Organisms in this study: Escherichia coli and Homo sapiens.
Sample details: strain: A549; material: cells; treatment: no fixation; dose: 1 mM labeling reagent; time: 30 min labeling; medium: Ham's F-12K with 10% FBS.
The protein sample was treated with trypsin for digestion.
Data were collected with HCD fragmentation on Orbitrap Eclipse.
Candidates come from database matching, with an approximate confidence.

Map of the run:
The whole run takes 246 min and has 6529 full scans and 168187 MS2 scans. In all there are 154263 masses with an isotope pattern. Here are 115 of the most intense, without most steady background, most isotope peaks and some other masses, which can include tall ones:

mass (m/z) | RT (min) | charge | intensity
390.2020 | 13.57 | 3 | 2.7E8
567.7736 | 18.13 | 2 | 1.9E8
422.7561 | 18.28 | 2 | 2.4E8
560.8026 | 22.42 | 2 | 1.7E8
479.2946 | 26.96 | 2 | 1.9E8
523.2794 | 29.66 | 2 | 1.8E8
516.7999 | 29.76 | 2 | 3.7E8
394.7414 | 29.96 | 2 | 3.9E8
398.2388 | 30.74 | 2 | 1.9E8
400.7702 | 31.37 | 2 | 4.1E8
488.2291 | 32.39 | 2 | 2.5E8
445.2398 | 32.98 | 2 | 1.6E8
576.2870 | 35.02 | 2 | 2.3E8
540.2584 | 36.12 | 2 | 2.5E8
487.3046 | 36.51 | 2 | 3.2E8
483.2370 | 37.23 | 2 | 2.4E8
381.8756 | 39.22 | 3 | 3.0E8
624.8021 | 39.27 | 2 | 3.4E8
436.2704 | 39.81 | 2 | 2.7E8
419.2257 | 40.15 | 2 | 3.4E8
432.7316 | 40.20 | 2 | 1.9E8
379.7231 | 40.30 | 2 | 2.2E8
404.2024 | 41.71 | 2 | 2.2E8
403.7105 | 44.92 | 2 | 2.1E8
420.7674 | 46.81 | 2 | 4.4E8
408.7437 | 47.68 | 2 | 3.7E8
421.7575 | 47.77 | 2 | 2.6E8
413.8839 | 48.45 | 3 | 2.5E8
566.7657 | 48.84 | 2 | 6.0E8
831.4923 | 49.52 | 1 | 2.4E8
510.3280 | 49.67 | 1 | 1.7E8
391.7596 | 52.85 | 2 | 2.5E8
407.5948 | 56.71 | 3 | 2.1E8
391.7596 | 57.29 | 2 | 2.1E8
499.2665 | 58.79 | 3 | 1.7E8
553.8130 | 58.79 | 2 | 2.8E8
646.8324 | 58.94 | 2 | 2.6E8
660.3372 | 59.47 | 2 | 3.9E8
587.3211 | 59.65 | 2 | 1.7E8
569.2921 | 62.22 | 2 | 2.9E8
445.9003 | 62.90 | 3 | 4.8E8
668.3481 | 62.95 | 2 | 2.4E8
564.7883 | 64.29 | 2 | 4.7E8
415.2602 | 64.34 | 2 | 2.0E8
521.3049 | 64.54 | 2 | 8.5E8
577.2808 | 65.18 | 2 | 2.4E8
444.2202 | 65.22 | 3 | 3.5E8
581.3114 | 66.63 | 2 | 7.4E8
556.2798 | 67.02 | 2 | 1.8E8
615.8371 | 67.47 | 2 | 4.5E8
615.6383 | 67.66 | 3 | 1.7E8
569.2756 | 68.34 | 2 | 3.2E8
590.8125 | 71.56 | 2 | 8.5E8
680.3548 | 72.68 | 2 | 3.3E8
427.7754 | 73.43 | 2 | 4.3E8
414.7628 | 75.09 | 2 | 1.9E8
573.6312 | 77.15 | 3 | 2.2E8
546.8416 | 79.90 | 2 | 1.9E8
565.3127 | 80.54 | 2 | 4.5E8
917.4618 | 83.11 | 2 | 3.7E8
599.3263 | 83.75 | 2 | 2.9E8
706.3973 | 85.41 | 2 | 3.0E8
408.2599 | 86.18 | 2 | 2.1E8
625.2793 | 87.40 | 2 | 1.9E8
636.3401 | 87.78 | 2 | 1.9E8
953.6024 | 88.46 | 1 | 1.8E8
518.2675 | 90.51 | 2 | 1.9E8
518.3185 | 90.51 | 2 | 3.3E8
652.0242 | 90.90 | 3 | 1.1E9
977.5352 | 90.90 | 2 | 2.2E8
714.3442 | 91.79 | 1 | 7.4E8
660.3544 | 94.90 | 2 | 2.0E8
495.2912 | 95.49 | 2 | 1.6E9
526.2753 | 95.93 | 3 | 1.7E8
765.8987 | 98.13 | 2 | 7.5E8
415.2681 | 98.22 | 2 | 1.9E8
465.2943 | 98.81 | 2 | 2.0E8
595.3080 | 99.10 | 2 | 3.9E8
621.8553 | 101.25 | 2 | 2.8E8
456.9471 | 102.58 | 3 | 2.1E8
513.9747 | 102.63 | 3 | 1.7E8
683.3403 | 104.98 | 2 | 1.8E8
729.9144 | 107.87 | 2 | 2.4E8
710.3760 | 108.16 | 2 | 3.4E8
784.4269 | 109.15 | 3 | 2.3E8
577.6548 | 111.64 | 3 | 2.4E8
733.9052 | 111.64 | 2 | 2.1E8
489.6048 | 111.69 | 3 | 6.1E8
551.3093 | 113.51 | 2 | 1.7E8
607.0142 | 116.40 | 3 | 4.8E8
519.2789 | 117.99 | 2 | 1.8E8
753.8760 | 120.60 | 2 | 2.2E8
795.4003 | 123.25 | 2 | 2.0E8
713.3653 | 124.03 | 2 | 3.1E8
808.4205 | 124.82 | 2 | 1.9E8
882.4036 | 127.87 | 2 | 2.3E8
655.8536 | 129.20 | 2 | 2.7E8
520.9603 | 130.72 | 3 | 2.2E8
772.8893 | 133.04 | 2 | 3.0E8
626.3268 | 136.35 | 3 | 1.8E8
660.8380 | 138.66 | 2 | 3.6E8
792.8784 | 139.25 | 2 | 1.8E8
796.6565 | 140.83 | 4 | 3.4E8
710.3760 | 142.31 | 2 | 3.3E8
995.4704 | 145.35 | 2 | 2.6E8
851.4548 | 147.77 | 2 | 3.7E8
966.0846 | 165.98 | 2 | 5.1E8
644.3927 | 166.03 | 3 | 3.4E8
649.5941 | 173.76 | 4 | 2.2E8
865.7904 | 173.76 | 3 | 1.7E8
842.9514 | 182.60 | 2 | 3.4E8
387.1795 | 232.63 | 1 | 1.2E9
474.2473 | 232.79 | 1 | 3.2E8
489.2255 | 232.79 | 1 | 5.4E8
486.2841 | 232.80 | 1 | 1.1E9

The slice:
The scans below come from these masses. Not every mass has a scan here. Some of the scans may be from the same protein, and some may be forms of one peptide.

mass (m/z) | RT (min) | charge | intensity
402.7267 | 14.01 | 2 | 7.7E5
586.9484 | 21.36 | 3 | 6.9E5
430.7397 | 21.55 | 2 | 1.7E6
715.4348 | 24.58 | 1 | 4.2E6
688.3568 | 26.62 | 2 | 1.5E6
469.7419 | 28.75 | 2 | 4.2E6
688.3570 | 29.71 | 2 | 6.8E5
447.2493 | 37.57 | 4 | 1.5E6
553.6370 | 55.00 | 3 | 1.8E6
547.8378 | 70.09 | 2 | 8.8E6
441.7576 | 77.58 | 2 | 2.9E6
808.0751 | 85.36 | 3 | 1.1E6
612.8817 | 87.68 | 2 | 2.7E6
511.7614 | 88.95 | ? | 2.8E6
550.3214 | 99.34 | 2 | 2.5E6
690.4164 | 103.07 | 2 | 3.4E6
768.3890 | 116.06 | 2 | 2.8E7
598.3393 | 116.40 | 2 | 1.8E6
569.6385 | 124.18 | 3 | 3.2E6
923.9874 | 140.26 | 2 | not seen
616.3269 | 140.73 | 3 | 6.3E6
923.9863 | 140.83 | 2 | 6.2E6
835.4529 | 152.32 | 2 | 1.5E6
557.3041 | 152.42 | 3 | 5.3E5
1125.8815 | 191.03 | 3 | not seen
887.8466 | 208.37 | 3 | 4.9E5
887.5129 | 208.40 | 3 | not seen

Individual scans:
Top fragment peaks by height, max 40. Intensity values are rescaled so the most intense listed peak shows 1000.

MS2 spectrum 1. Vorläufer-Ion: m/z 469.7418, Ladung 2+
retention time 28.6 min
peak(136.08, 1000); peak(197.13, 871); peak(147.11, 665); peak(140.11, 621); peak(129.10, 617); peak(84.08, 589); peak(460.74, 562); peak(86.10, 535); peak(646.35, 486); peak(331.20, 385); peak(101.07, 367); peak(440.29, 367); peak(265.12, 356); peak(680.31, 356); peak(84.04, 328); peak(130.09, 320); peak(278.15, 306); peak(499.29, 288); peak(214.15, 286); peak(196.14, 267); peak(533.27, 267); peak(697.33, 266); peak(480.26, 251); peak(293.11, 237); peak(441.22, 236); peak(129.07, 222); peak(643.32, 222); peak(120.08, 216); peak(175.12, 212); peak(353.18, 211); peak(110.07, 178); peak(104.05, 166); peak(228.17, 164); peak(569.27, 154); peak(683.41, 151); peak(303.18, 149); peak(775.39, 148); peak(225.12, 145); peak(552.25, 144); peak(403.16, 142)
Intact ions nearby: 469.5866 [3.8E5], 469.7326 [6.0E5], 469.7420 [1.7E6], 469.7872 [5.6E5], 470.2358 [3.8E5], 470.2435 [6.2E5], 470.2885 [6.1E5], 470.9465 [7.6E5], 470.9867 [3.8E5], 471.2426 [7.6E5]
Peak assignments:
y1 147.11
y2 278.15
y3 441.22
y4 569.27
y5 697.33
y1-H2O 129.10
y1-NH3 130.09
y4-NH3 552.25
y5-NH3 680.31
b2-NH3 225.12
b3-NH3 353.18
b4-H2O 480.26
b5-H2O 643.32
a1 101.07
a2 214.15
p-H2O^2 460.74
int IQQY 533.27
Q-NH3 immonium 84.04
K-NH3 immonium 84.08
L/I immonium 86.10
M immonium 104.05
Y immonium 136.08
First choice: QIQQYMK [0.99]

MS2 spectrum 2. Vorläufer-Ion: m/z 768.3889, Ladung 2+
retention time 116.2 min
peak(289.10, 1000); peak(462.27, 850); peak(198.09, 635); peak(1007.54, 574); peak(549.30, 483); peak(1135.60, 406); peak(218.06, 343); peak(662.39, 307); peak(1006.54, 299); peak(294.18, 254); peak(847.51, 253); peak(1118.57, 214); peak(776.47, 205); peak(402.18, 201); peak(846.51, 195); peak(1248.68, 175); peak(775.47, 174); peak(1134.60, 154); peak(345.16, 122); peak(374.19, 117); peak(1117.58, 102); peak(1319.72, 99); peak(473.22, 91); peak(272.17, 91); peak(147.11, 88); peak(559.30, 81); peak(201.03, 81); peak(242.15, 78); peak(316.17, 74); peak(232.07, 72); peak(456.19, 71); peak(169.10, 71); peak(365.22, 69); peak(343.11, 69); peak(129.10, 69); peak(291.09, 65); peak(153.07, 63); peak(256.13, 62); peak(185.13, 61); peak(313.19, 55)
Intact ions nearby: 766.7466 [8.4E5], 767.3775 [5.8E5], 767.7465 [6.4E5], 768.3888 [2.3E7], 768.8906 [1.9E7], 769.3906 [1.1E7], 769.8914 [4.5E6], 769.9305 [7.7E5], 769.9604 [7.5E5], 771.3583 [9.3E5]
Peak assignments:
y1 147.11
y2 294.18
y3 365.22
y4 462.27
y5 549.30
y6 662.39
y7 775.47
y8 846.51
y9 1006.54
y10 1134.60
b2 218.06
b3 289.10
b4 402.18
y1-H2O 129.10
y10-NH3 1117.58
a4 374.19
int PA 169.10
int AL 185.13
int C[Carbamidomethyl]A 232.07
int LQ 242.15
int SPA 256.13
int ALQ 313.19
int PAF 316.17
int C[Carbamidomethyl]AL 345.16
int C[Carbamidomethyl]ALQ 473.22
First choice: GC[Carbamidomethyl]ALQC[Carbamidomethyl]AILSPAFK [0.99]

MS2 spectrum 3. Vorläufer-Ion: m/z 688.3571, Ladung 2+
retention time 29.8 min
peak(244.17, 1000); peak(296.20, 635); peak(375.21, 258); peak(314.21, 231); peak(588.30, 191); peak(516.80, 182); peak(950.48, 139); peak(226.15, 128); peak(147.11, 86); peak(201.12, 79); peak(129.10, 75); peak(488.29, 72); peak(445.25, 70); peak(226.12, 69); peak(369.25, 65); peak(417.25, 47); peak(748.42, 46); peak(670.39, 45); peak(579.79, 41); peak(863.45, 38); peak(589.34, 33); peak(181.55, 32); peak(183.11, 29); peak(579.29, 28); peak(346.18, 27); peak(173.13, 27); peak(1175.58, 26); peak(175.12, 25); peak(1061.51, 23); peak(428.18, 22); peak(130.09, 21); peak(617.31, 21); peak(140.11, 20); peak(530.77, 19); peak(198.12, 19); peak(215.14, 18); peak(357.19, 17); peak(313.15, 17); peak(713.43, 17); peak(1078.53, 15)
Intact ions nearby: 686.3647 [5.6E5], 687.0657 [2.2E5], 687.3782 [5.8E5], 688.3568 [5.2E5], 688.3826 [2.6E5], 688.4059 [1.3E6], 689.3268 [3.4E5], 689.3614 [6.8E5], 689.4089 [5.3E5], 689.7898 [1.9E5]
Peak assignments:
y1 147.11
y7 748.42
y8 863.45
y9 950.48
y10 1078.53
y11 1175.58
y11^2 588.30
b2 201.12
y1-H2O 129.10
y1-NH3 130.09
y10-NH3 1061.51
y10-H2O^2 530.77
y11-H2O^2 579.29
y11-NH3^2 579.79
b2-H2O 183.11
a2 173.13
int PQS 313.15
int PQSD 428.18
First choice: VTPQSDGSSSK[Propionyl]VK [0.85]

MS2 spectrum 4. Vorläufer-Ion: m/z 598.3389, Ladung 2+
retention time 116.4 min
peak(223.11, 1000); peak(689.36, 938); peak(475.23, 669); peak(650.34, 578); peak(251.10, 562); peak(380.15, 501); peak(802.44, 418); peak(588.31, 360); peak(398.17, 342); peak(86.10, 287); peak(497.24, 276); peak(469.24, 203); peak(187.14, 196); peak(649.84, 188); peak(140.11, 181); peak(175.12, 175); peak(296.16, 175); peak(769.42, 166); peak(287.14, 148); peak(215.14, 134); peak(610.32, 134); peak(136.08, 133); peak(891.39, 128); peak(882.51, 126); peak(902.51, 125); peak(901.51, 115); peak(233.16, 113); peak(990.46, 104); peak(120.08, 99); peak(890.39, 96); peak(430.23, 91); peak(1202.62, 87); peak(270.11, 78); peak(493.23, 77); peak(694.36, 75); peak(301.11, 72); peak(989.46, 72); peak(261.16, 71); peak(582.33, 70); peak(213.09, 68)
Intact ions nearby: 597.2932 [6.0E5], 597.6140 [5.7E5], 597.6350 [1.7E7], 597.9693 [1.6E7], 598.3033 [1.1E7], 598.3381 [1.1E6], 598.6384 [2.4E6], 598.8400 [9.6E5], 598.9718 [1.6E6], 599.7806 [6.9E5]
Peak assignments:
y6 769.42
y7 882.51
b2-H2O 296.16
L/I immonium 86.10
F immonium 120.08
First choice: EK[Propionyl]ISKFFGK[Propionyl] [0.35]

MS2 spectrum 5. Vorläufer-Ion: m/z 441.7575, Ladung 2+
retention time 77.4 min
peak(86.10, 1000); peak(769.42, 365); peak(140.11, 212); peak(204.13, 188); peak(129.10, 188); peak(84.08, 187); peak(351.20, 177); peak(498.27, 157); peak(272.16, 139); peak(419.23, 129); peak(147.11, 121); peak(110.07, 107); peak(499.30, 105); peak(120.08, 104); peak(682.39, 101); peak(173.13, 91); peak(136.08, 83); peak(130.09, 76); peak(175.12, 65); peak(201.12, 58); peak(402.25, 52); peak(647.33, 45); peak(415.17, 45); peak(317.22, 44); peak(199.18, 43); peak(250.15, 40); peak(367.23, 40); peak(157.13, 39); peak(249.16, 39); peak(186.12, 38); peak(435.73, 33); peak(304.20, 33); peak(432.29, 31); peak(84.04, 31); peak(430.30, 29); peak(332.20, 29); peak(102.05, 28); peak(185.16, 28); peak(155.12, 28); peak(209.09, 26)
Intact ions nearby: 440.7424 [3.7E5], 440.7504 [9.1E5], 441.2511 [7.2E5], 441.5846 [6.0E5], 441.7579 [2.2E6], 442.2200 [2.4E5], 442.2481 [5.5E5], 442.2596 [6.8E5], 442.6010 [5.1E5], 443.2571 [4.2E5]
Peak assignments:
y1 147.11
y2 204.13
y3 351.20
y4 498.27
y5 682.39
y6 769.42
b2 201.12
y1-H2O 129.10
y1-NH3 130.09
y2-H2O 186.12
b3-H2O 367.23
a2 173.13
int SK[Propionyl] 272.16
int K[Propionyl]F-CO 304.20
int K[Propionyl]F 332.20
int SK[Propionyl]F 419.23
K-NH3 immonium 84.08
L/I immonium 86.10
F immonium 120.08
First choice: ISK[Propionyl]FFGK [0.90]

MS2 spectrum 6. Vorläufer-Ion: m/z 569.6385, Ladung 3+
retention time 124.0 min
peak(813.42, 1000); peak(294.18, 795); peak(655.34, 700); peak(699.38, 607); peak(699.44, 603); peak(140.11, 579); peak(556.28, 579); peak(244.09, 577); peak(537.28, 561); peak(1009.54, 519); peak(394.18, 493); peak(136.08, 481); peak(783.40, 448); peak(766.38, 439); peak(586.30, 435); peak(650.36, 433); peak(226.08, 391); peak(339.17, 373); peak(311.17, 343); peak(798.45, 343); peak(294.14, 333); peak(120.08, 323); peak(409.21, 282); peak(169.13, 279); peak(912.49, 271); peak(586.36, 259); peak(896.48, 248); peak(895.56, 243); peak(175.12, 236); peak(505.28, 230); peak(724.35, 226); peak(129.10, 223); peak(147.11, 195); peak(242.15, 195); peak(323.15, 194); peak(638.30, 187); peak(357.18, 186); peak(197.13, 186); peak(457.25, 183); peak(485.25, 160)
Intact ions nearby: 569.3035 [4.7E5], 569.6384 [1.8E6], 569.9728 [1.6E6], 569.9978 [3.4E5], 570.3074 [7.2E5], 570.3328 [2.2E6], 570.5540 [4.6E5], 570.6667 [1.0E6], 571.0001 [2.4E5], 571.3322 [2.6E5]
Peak assignments:
y1 175.12
y3 485.25
y4 586.30
y5 699.38
y6 798.45
b3 323.15
b4 394.18
b6 638.30
F immonium 120.08
Y immonium 136.08
First choice: NHAAPFSK[Propionyl]VLTFYR [0.90]

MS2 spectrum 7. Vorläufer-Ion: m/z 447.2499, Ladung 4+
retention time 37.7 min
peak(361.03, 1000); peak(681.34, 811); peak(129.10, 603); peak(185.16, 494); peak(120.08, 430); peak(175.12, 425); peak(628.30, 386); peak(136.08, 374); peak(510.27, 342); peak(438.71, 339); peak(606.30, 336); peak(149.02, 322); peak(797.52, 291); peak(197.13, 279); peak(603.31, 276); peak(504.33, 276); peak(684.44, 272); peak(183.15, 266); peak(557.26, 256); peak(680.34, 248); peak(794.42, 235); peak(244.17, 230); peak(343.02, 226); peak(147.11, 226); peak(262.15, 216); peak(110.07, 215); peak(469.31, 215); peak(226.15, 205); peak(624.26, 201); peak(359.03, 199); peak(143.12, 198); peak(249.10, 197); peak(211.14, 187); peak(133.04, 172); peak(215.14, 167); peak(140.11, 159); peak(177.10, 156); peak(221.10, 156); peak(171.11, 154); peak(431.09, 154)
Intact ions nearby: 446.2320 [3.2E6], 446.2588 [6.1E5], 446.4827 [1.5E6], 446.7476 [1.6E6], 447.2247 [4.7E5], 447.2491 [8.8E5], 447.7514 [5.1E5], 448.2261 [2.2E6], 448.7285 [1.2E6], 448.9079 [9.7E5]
Peak assignments:
y1 147.11
y2 244.17
y4 469.31
y6 684.44
y7 797.52
y9^2 504.33
y1-H2O 129.10
y2-H2O 226.15
a2 215.14
C(cam) immonium 133.04
First choice: ELTSTC[Carbamidomethyl]SPIISKPKPK [0.90]

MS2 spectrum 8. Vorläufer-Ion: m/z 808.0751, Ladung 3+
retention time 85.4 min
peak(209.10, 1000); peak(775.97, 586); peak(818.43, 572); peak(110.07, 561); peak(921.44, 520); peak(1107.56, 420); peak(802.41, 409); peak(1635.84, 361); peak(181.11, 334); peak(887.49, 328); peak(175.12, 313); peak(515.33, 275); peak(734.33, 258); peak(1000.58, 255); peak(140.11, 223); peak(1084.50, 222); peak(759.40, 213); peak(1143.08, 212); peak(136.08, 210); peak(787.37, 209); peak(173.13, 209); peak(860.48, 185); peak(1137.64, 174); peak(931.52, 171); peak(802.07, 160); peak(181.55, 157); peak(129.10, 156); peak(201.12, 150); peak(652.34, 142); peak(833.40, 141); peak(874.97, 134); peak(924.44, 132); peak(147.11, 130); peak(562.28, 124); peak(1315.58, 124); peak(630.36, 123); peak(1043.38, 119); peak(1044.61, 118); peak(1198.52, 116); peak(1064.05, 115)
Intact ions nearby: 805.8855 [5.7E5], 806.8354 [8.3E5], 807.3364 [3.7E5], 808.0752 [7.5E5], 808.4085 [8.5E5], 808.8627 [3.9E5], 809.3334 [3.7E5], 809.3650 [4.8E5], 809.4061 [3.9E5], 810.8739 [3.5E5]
Peak assignments:
y1 175.12
y4 515.33
y5 630.36
y6 759.40
y7 887.49
y8 1000.58
y9 1137.64
y14 1635.84
y14^2 818.43
y15^2 874.97
y19^2 1064.05
y20^2 1107.56
y21^2 1143.08
b2 209.10
b8 787.37
a2 181.11
p-H2O^3 802.07
p-NH3^3 802.41
H immonium 110.07
First choice: HASSGSFLPSANEHLKEDLNLR [0.99]

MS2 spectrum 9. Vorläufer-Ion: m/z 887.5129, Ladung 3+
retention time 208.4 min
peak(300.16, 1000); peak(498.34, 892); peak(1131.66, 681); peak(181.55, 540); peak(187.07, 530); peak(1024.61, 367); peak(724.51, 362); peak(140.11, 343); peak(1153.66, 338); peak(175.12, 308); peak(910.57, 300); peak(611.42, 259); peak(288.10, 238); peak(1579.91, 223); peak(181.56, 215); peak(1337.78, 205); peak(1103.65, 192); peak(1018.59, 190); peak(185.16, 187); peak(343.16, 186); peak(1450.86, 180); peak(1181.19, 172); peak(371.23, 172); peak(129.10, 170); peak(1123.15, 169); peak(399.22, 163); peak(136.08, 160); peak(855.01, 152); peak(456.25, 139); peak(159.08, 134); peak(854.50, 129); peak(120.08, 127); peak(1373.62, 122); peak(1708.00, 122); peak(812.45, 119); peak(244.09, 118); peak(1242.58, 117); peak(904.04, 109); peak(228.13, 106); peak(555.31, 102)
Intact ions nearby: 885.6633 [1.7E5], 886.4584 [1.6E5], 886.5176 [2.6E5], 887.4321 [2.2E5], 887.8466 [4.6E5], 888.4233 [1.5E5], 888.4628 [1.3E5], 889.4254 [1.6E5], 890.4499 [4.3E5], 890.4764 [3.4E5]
Peak assignments:
y1 175.12
y4 498.34
y5 611.42
y6 724.51
y8 910.57
y9 1024.61
y10 1153.66
y11 1337.78
y12 1450.86
y13 1579.91
y14 1708.00
y14^2 854.50
y15^2 904.04
y20^2 1131.66
y21^2 1181.19
b2 187.07
b3 300.16
b4 399.22
b5 456.25
y20-NH3^2 1123.15
a2 159.08
a4 371.23
int GGL 228.13
int EN 244.09
int GGLD 343.16
y14^2+i 855.01
First choice: GELVGGLDIVKELK[Propionyl]ENGELLPILR [0.90]

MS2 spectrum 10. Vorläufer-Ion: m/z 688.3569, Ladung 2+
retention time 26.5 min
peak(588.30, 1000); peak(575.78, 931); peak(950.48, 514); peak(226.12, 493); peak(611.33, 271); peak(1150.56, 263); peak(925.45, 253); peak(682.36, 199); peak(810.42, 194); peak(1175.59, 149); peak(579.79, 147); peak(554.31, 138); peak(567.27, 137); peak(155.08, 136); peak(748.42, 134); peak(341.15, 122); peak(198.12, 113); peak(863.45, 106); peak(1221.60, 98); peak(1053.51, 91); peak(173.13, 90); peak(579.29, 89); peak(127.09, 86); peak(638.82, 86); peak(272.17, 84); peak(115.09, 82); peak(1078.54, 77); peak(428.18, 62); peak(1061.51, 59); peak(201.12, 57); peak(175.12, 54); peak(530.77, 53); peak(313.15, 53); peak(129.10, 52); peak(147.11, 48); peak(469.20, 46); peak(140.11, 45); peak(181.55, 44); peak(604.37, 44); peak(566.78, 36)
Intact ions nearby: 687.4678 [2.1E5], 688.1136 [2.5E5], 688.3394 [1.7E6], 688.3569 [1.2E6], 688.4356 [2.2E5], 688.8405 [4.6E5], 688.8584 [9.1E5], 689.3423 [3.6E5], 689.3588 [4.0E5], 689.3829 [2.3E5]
Same precursor as scan 3, but 3 min earlier. Shared peaks include that scan's b2, y1, y7, y8, y9, y10, y11 and y11^2.
Peak assignments:
y1 147.11
y5 604.37
y7 748.42
y8 863.45
y9 950.48
y10 1078.54
y11 1175.59
y11^2 588.30
y12^2 638.82
b2 201.12
y1-H2O 129.10
y10-NH3 1061.51
y10-H2O^2 530.77
y11-H2O^2 579.29
y11-NH3^2 579.79
a2 173.13
int PQS 313.15
int PQSD 428.18
First choice: VTPQSDGSSSK[Propionyl]VK [0.85]

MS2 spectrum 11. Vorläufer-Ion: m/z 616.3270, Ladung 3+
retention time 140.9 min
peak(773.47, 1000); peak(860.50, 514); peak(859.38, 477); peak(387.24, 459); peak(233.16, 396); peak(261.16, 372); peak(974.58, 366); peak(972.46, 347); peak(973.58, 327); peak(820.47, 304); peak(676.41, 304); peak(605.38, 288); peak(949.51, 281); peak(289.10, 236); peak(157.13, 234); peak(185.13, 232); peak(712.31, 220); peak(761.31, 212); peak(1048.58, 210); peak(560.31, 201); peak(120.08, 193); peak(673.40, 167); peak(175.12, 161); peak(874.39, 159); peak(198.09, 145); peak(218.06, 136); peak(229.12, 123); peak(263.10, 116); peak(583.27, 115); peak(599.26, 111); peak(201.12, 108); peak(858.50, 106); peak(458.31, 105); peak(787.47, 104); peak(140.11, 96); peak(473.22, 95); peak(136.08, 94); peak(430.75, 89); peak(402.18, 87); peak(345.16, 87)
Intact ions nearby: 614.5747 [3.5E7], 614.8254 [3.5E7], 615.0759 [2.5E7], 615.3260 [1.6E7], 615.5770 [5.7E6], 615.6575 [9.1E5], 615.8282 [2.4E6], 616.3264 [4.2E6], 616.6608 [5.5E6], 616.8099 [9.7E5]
Compared with scan 2, the neutral mass is about 311.20 Da heavier. Shared peaks include scan 2's b2, b3 and b4. Shifted by that mass: that scan's y1 to 458.31 (y3 here), y2 to 605.38 (y4 here), y3 to 676.41 (y5 here), y4 to 773.47 (y6 here), y5 to 860.50 (y7 here).
Peak assignments:
y1 175.12
y3 458.31
y4 605.38
y5 676.41
y6 773.47
y6^2 387.24
y7 860.50
y7^2 430.75
y8 973.58
b2 218.06
b3 289.10
b4 402.18
b7 761.31
b8 874.39
int AL-CO 157.13
int AL 185.13
int LS 201.12
int C[Carbamidomethyl]AL 345.16
int C[Carbamidomethyl]ALQ 473.22
F immonium 120.08
y8+i 974.58
First choice: GC[Carbamidomethyl]ALQC[Carbamidomethyl]AILSPAFK[Propionyl]VR [0.90]

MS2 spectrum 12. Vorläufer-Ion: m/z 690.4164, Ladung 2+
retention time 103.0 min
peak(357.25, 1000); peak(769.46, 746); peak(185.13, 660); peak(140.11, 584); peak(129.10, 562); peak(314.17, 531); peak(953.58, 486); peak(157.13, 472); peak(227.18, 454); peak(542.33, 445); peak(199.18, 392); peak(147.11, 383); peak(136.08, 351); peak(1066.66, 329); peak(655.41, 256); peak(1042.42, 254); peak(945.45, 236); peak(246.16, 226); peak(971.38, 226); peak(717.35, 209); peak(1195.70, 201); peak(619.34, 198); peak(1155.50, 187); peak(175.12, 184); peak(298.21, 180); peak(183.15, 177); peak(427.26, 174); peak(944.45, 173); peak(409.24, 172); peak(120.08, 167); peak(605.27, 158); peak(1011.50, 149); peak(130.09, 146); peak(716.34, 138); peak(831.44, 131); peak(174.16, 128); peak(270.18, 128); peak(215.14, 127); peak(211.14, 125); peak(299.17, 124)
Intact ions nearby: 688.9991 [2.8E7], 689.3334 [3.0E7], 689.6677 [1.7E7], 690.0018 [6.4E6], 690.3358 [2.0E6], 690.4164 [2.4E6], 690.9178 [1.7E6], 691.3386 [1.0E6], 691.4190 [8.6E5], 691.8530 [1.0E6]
Peak assignments:
y1 147.11
y3 357.25
y5 542.33
y6 655.41
y7 769.46
y8 953.58
y9 1066.66
y10 1195.70
b2 185.13
b3 314.17
b4 427.26
y1-H2O 129.10
y1-NH3 130.09
b4-H2O 409.24
a2 157.13
int PI-CO 183.15
int PI 211.14
int LK[Propionyl] 298.21
int K[Propionyl]N 299.17
First choice: LAELK[Propionyl]NLGQPIK [0.90]

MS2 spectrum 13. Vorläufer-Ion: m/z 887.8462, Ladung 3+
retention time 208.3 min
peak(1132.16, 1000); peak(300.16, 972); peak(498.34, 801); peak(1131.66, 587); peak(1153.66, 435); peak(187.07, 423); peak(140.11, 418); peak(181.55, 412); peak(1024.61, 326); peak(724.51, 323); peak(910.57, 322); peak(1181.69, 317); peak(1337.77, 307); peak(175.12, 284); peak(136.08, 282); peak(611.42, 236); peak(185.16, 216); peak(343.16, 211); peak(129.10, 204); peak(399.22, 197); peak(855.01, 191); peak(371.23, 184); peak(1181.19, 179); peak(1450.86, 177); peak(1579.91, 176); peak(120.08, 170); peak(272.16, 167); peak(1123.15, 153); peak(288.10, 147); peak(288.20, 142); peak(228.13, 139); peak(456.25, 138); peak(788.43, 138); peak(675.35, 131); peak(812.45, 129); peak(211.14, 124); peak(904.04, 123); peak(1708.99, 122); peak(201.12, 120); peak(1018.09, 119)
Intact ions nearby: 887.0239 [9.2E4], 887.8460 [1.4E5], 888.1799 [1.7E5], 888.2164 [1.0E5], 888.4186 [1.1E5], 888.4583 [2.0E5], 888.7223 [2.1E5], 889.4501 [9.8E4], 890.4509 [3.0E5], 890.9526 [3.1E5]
Peak assignments:
y1 175.12
y2 288.20
y4 498.34
y5 611.42
y6 724.51
y8 910.57
y9 1024.61
y10 1153.66
y11 1337.77
y12 1450.86
y13 1579.91
y15^2 904.04
y17^2 1018.09
y20^2 1131.66
y21^2 1181.19
b2 187.07
b3 300.16
b4 399.22
b5 456.25
y20-NH3^2 1123.15
a3 272.16
a4 371.23
int LP 211.14
int GGL 228.13
int GGLD 343.16
y20^2+i 1132.16
y21^2+i 1181.69
First choice: GELVGGLDIVKELK[Propionyl]ENGELLPILR picked at isotope +1 [0.90]

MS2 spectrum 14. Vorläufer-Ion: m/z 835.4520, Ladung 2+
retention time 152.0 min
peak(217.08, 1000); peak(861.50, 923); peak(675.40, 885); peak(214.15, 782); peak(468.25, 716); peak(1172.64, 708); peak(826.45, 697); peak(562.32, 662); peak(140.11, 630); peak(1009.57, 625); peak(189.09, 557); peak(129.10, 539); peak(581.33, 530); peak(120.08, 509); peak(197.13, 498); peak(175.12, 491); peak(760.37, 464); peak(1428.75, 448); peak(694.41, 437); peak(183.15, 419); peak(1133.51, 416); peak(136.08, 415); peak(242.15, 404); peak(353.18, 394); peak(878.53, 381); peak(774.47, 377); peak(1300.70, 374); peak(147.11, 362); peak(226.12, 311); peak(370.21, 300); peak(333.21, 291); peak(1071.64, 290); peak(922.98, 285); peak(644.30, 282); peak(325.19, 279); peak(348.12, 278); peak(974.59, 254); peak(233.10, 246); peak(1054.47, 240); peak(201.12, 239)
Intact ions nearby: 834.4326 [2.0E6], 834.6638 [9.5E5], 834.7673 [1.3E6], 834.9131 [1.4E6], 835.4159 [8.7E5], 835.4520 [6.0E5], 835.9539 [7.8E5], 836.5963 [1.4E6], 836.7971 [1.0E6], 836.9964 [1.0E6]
Relative to scan 1, this peptide measures about 731.42 Da heavier. Shared peaks include that scan's y1. Moved by the same mass: that scan's y2 to 1009.57 (y8 here), y3 to 1172.64 (y9 here), y4 to 1300.70 (y10 here), y5 to 1428.75 (y11 here).
Peak assignments:
y1 147.11
y4 468.25
y5 581.33
y6 694.41
y7 878.53
y8 1009.57
y9 1172.64
y10 1300.70
y11 1428.75
b2 242.15
b3 370.21
y1-H2O 129.10
y7-NH3 861.50
b3-NH3 353.18
b5-NH3 644.30
a2 214.15
p-H2O^2 826.45
int IS 201.12
F immonium 120.08
Y immonium 136.08
First choice: QIQQYMK[Propionyl]IISSFK [0.90]

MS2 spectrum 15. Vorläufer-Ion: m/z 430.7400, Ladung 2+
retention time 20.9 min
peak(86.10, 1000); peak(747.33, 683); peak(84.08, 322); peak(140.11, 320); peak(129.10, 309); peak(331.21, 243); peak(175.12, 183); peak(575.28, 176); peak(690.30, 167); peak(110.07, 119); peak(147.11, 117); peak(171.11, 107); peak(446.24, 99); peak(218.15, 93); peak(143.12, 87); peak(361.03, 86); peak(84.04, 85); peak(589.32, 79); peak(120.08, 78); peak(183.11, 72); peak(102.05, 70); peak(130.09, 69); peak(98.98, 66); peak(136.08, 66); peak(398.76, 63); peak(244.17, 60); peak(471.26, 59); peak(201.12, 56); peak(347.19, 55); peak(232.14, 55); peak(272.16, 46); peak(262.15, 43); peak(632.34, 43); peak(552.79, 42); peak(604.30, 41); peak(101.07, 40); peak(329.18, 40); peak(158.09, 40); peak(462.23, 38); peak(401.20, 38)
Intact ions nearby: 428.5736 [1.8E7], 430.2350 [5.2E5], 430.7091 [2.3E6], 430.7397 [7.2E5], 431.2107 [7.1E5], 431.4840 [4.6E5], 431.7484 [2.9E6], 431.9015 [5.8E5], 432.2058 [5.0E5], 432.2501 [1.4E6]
Peak assignments:
y1 147.11
y2 218.15
y3 347.19
y5 589.32
b2 272.16
b3 401.20
y1-H2O 129.10
y1-NH3 130.09
y2-NH3 201.12
y3-H2O 329.18
a2 244.17
E-H2O immonium 84.04
K-NH3 immonium 84.08
L/I immonium 86.10
E immonium 102.05
First choice: SK[Propionyl]EIEAK [0.75]

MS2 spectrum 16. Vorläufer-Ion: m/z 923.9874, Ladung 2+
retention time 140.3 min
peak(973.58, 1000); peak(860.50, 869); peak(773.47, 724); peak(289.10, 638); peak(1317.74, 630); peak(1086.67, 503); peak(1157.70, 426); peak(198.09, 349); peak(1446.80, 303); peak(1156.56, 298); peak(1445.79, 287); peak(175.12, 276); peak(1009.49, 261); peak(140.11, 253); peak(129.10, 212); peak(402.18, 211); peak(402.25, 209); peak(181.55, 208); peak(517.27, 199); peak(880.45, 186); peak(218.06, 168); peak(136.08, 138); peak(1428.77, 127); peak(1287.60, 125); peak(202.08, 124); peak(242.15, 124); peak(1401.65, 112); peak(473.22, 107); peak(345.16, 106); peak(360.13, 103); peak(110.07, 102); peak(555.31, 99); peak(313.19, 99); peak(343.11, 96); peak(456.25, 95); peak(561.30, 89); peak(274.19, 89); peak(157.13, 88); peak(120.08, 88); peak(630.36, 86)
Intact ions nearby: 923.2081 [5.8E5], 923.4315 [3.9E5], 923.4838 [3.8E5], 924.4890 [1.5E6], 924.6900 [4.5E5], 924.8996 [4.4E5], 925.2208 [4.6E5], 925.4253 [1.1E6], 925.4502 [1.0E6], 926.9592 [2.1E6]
The same neutral mass as scan 11, at another charge. Recurring here: that scan's b2, b3, b4, y1, y6, y7 and y8.
Peak assignments:
y1 175.12
y2 274.19
y6 773.47
y7 860.50
y8 973.58
y9 1086.67
y10 1157.70
y11 1317.74
y12 1445.79
b2 218.06
b3 289.10
b4 402.18
y12-NH3 1428.77
int LQ 242.15
int ALQ 313.19
int C[Carbamidomethyl]AL 345.16
int QC[Carbamidomethyl]A 360.13
int C[Carbamidomethyl]ALQ 473.22
F immonium 120.08
y12+i 1446.80
First choice: GC[Carbamidomethyl]ALQC[Carbamidomethyl]AILSPAFK[Propionyl]VR [0.90]

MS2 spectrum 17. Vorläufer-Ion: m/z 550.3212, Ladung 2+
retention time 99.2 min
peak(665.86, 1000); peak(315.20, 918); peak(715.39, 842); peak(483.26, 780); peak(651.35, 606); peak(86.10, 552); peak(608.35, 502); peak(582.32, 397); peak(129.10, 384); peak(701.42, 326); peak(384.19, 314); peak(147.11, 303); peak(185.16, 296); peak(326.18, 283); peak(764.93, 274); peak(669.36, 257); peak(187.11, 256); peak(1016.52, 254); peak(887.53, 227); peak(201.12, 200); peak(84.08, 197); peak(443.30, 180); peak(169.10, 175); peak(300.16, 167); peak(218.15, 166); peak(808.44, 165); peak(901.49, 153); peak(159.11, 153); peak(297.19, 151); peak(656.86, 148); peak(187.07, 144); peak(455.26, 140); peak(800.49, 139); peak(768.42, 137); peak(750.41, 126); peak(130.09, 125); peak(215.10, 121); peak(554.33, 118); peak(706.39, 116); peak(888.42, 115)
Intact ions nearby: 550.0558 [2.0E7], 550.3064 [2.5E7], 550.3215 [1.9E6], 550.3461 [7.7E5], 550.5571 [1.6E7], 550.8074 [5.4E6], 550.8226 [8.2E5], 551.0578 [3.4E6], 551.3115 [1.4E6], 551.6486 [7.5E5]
Relative to scan 9, this peptide measures about 1560.89 Da lighter. Shared peaks include scan 9's b2 and b3. Shifted by that mass: scan 9's y14 to 147.11 (y1 here).
Peak assignments:
y1 147.11
y7 701.42
y8 800.49
b2 187.07
b3 300.16
y1-H2O 129.10
y1-NH3 130.09
K-NH3 immonium 84.08
L/I immonium 86.10
First choice: GELVGGLDIVK [0.90]
Another precursor seems to contribute: VPTANVSVVDLTC[Carbamidomethyl]RLEKPAK, charge 4, m/z 550.06; its peaks: y2 218.15, y3 315.20, y4 443.30, b5 483.26, b6 582.32, b7 669.36, b8 768.42

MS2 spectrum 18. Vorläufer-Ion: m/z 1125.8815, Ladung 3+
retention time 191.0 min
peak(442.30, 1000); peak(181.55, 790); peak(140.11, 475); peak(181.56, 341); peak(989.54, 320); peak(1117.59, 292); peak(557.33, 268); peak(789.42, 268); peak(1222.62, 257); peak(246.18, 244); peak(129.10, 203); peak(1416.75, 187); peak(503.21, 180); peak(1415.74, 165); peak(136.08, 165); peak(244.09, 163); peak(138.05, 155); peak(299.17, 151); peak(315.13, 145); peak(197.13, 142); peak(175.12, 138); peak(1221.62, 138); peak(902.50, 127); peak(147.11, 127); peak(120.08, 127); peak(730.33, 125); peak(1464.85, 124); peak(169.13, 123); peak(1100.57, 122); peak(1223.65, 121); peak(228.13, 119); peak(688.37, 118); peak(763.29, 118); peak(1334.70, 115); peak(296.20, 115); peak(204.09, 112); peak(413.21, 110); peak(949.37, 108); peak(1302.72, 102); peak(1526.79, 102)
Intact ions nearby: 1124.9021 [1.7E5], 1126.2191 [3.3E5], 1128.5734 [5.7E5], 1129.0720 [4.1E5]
Peak assignments:
y1 147.11
y2 246.18
y4 442.30
y5 557.33
y6 688.37
y7 789.42
y8 902.50
y9 989.54
y10 1117.59
y12 1415.74
b5 503.21
b7 763.29
b8 949.37
y1-H2O 129.10
y10-NH3 1100.57
y13-NH3 1526.79
int PV-CO 169.13
int PV 197.13
int LN 228.13
int NE 244.09
int PVV 296.20
int NK[Propionyl] 299.17
int NEA 315.13
int NNK[Propionyl] 413.21
y12+i 1416.75
First choice: STNEAMEWMNNK[Propionyl]LNLQNK[Propionyl]QSLTMDPVVK [0.40]

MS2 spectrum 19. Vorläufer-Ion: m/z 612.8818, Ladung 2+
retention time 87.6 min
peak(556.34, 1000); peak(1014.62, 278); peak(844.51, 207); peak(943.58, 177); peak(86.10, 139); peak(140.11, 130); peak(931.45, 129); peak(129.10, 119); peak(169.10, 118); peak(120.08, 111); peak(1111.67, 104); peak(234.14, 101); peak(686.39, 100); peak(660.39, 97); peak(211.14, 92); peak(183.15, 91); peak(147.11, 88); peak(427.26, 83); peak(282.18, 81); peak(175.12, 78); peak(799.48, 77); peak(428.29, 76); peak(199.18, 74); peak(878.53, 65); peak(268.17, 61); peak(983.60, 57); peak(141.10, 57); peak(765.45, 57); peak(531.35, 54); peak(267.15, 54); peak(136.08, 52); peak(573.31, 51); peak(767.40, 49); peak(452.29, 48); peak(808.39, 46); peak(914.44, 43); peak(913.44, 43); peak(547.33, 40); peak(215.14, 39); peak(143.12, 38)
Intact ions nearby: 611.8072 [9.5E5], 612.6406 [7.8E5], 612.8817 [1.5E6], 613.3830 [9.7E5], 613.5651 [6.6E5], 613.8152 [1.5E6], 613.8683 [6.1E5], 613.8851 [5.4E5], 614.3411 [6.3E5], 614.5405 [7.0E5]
Peak assignments:
y1 147.11
y2 234.14
y4 531.35
y5 660.39
y6 844.51
y7 943.58
y8 1014.62
y9 1111.67
y9^2 556.34
b2 211.14
b3 282.18
b7 878.53
y1-H2O 129.10
y9-H2O^2 547.33
a2 183.15
int PA-CO 141.10
int PA 169.10
int PAV 268.17
int EK[Propionyl]I 427.26
int PAVK[Propionyl] 452.29
int PAVK[Propionyl]EK[Propionyl] 765.45
L/I immonium 86.10
First choice: IPAVK[Propionyl]EK[Propionyl]ISK [0.90]

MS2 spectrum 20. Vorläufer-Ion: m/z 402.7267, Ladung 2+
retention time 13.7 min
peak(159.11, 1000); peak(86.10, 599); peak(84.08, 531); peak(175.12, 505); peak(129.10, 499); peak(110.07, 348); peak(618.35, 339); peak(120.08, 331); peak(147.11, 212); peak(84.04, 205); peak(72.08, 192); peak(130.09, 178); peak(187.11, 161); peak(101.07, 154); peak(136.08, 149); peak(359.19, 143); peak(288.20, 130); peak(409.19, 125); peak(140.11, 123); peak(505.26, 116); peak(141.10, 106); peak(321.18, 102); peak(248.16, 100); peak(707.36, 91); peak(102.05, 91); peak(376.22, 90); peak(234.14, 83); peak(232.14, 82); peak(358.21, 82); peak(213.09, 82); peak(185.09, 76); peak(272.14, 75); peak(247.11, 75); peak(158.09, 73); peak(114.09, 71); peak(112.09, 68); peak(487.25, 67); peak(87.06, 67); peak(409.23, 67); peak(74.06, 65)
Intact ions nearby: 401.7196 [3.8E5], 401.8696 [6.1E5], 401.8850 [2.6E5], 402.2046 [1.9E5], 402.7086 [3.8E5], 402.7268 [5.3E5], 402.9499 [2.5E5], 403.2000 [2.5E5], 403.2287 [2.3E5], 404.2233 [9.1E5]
Peak assignments:
y1 147.11
y2 248.16
y3 376.22
y4 505.26
y5 618.35
b2 187.11
y1-H2O 129.10
y1-NH3 130.09
y3-H2O 358.21
y3-NH3 359.19
y4-H2O 487.25
a2 159.11
V immonium 72.08
T immonium 74.06
E-H2O immonium 84.04
K-NH3 immonium 84.08
L/I immonium 86.10
Q immonium 101.07
E immonium 102.05
First choice: SVLEQTK [0.99]

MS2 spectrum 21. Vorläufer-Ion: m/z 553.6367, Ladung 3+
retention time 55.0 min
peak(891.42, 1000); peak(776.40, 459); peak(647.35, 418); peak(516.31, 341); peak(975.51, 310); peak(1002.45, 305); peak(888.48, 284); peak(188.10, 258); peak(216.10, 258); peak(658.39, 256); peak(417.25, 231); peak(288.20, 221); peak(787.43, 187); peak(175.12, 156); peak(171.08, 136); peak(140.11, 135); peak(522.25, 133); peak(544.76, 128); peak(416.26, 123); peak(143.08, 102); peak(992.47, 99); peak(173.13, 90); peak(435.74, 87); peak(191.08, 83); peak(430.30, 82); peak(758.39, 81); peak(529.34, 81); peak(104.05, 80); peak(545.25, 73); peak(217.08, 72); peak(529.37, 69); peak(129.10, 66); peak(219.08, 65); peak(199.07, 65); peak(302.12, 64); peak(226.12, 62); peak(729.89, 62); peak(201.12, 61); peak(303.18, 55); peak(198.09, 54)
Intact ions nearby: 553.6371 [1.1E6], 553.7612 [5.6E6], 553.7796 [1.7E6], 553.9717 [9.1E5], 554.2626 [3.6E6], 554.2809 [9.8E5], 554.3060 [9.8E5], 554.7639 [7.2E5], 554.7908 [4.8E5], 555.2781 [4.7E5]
Peak assignments:
y3 430.30
y4 529.37
y13^2 729.89
b2 201.12
y1-H2O 129.10
a2 173.13
First choice: VTPQSDGSSSK[Propionyl]VK[Propionyl]VK [0.30]

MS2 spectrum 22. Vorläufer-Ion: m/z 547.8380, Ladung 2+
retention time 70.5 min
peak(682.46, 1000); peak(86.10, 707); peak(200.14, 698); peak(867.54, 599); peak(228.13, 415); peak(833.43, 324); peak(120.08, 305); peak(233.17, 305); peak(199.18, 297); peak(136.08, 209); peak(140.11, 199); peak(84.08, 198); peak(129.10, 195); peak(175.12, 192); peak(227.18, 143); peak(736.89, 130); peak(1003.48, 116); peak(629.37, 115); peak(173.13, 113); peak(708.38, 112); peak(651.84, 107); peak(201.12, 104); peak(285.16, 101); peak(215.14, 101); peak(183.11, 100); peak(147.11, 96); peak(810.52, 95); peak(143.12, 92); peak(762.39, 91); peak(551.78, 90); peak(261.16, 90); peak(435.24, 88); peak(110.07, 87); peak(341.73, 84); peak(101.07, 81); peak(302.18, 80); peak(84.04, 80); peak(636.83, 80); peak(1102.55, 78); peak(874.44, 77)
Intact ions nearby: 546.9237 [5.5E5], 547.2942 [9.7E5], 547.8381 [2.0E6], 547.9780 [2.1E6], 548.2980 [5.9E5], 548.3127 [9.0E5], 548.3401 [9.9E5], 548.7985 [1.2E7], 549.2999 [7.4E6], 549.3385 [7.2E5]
Peak assignments:
y1 175.12
y5 682.46
y5^2 341.73
y6 810.52
y7 867.54
b2 228.13
b3 285.16
a2 200.14
Q-NH3 immonium 84.04
L/I immonium 86.10
Q immonium 101.07
First choice: NLGQPIK[Propionyl]IR [0.90]

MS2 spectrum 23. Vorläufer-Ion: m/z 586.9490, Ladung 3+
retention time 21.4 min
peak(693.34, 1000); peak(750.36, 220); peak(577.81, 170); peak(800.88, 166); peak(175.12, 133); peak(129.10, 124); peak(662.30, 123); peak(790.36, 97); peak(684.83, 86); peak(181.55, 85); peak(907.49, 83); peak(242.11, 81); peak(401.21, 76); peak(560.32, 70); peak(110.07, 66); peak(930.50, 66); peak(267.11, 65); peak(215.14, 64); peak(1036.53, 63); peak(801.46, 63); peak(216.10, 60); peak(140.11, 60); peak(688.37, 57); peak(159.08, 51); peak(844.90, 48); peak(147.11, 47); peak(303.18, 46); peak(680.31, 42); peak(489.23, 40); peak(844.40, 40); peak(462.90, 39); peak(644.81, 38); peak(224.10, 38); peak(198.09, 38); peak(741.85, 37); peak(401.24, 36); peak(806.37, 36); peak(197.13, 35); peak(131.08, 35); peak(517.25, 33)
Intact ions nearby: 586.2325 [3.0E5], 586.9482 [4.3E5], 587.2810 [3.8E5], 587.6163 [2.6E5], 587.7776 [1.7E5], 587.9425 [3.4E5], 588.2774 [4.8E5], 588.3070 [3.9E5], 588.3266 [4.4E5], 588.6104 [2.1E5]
Peak assignments:
y1 175.12
y6 662.30
y8 790.36
y12^2 644.81
y13^2 693.34
y14^2 750.36
y15^2 800.88
y16^2 844.40
b2 159.08
y13-NH3^2 684.83
y14-NH3^2 741.85
b3-H2O 242.11
a2 131.08
int TN-H2O 198.09
int TN 216.10
y16^2+i 844.90
First choice: ASTNPDRVQGAGGQNMR [0.99]
Another precursor seems to contribute: ELELQKEQR, charge 2, m/z 586.82; its peaks: y2 303.18, y4 560.32, y5 688.37, y6 801.46, y7 930.50

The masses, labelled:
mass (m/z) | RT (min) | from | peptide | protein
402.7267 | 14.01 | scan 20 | SVLEQTK | HSPA4
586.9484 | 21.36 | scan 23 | ASTNPDRVQGAGGQNMR | GNL2
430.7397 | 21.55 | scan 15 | SK[Propionyl]EIEAK (uncertain) | HSPA4 (or a close relative), if the peptide is right
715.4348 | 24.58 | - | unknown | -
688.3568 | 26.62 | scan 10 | VTPQSDGSSSK[Propionyl]VK | HSPA4
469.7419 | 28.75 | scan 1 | QIQQYMK | HSPA4
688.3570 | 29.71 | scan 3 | VTPQSDGSSSK[Propionyl]VK | HSPA4
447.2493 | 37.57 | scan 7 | ELTSTC[Carbamidomethyl]SPIISKPKPK | HSPA4
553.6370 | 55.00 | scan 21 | VTPQSDGSSSK[Propionyl]VK[Propionyl]VK (only a guess) | HSPA4, if the peptide is right
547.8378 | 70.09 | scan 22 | NLGQPIK[Propionyl]IR | HSPA4
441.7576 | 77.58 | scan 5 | ISK[Propionyl]FFGK | HSPA4
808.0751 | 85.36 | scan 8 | HASSGSFLPSANEHLKEDLNLR | GLRX3
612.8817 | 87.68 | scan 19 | IPAVK[Propionyl]EK[Propionyl]ISK | HSPA4
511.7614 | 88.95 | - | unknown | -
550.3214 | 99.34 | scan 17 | GELVGGLDIVK | GLRX3
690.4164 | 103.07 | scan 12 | LAELK[Propionyl]NLGQPIK | HSPA4
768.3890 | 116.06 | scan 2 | GC[Carbamidomethyl]ALQC[Carbamidomethyl]AILSPAFK | HSPA4 (or a close relative)
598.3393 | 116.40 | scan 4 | EK[Propionyl]ISKFFGK[Propionyl] (only a guess) | HSPA4, if the peptide is right
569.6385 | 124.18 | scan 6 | NHAAPFSK[Propionyl]VLTFYR | HSPA4
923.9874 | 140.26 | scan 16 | GC[Carbamidomethyl]ALQC[Carbamidomethyl]AILSPAFK[Propionyl]VR | HSPA4 (or a close relative)
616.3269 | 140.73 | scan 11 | GC[Carbamidomethyl]ALQC[Carbamidomethyl]AILSPAFK[Propionyl]VR | HSPA4 (or a close relative)
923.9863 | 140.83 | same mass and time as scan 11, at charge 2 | GC[Carbamidomethyl]ALQC[Carbamidomethyl]AILSPAFK[Propionyl]VR | HSPA4 (or a close relative)
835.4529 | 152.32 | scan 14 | QIQQYMK[Propionyl]IISSFK | HSPA4
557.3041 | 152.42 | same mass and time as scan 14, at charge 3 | QIQQYMK[Propionyl]IISSFK | HSPA4
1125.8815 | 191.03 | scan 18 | STNEAMEWMNNK[Propionyl]LNLQNK[Propionyl]QSLTMDPVVK (only a guess) | HSPA4, if the peptide is right
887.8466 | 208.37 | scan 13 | GELVGGLDIVKELK[Propionyl]ENGELLPILR picked at isotope +1 | GLRX3
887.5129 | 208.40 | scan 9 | GELVGGLDIVKELK[Propionyl]ENGELLPILR | GLRX3

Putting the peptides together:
- Scans 1, 2, 3, 5, 6, 7, 10, 11, 12, 14, 16, 19, 20 and 22: 12 peptides of Heat shock 70 kDa protein 4 (HSPA4, P34932). These scans cover residues 323-329, 347-360, 375-390, 423-436, 467-479, 675-688, 705-717 and 774-789 of its 840 residues. 2 of the peptides could also come from a close relative. Scans 4, 15, 18 and 21 may belong here too.
- Scans 8, 9, 13 and 17: 3 peptides of Glutaredoxin-3 (GLRX3, O76003). These scans cover residues 115-136 and 309-332 of its 335 residues.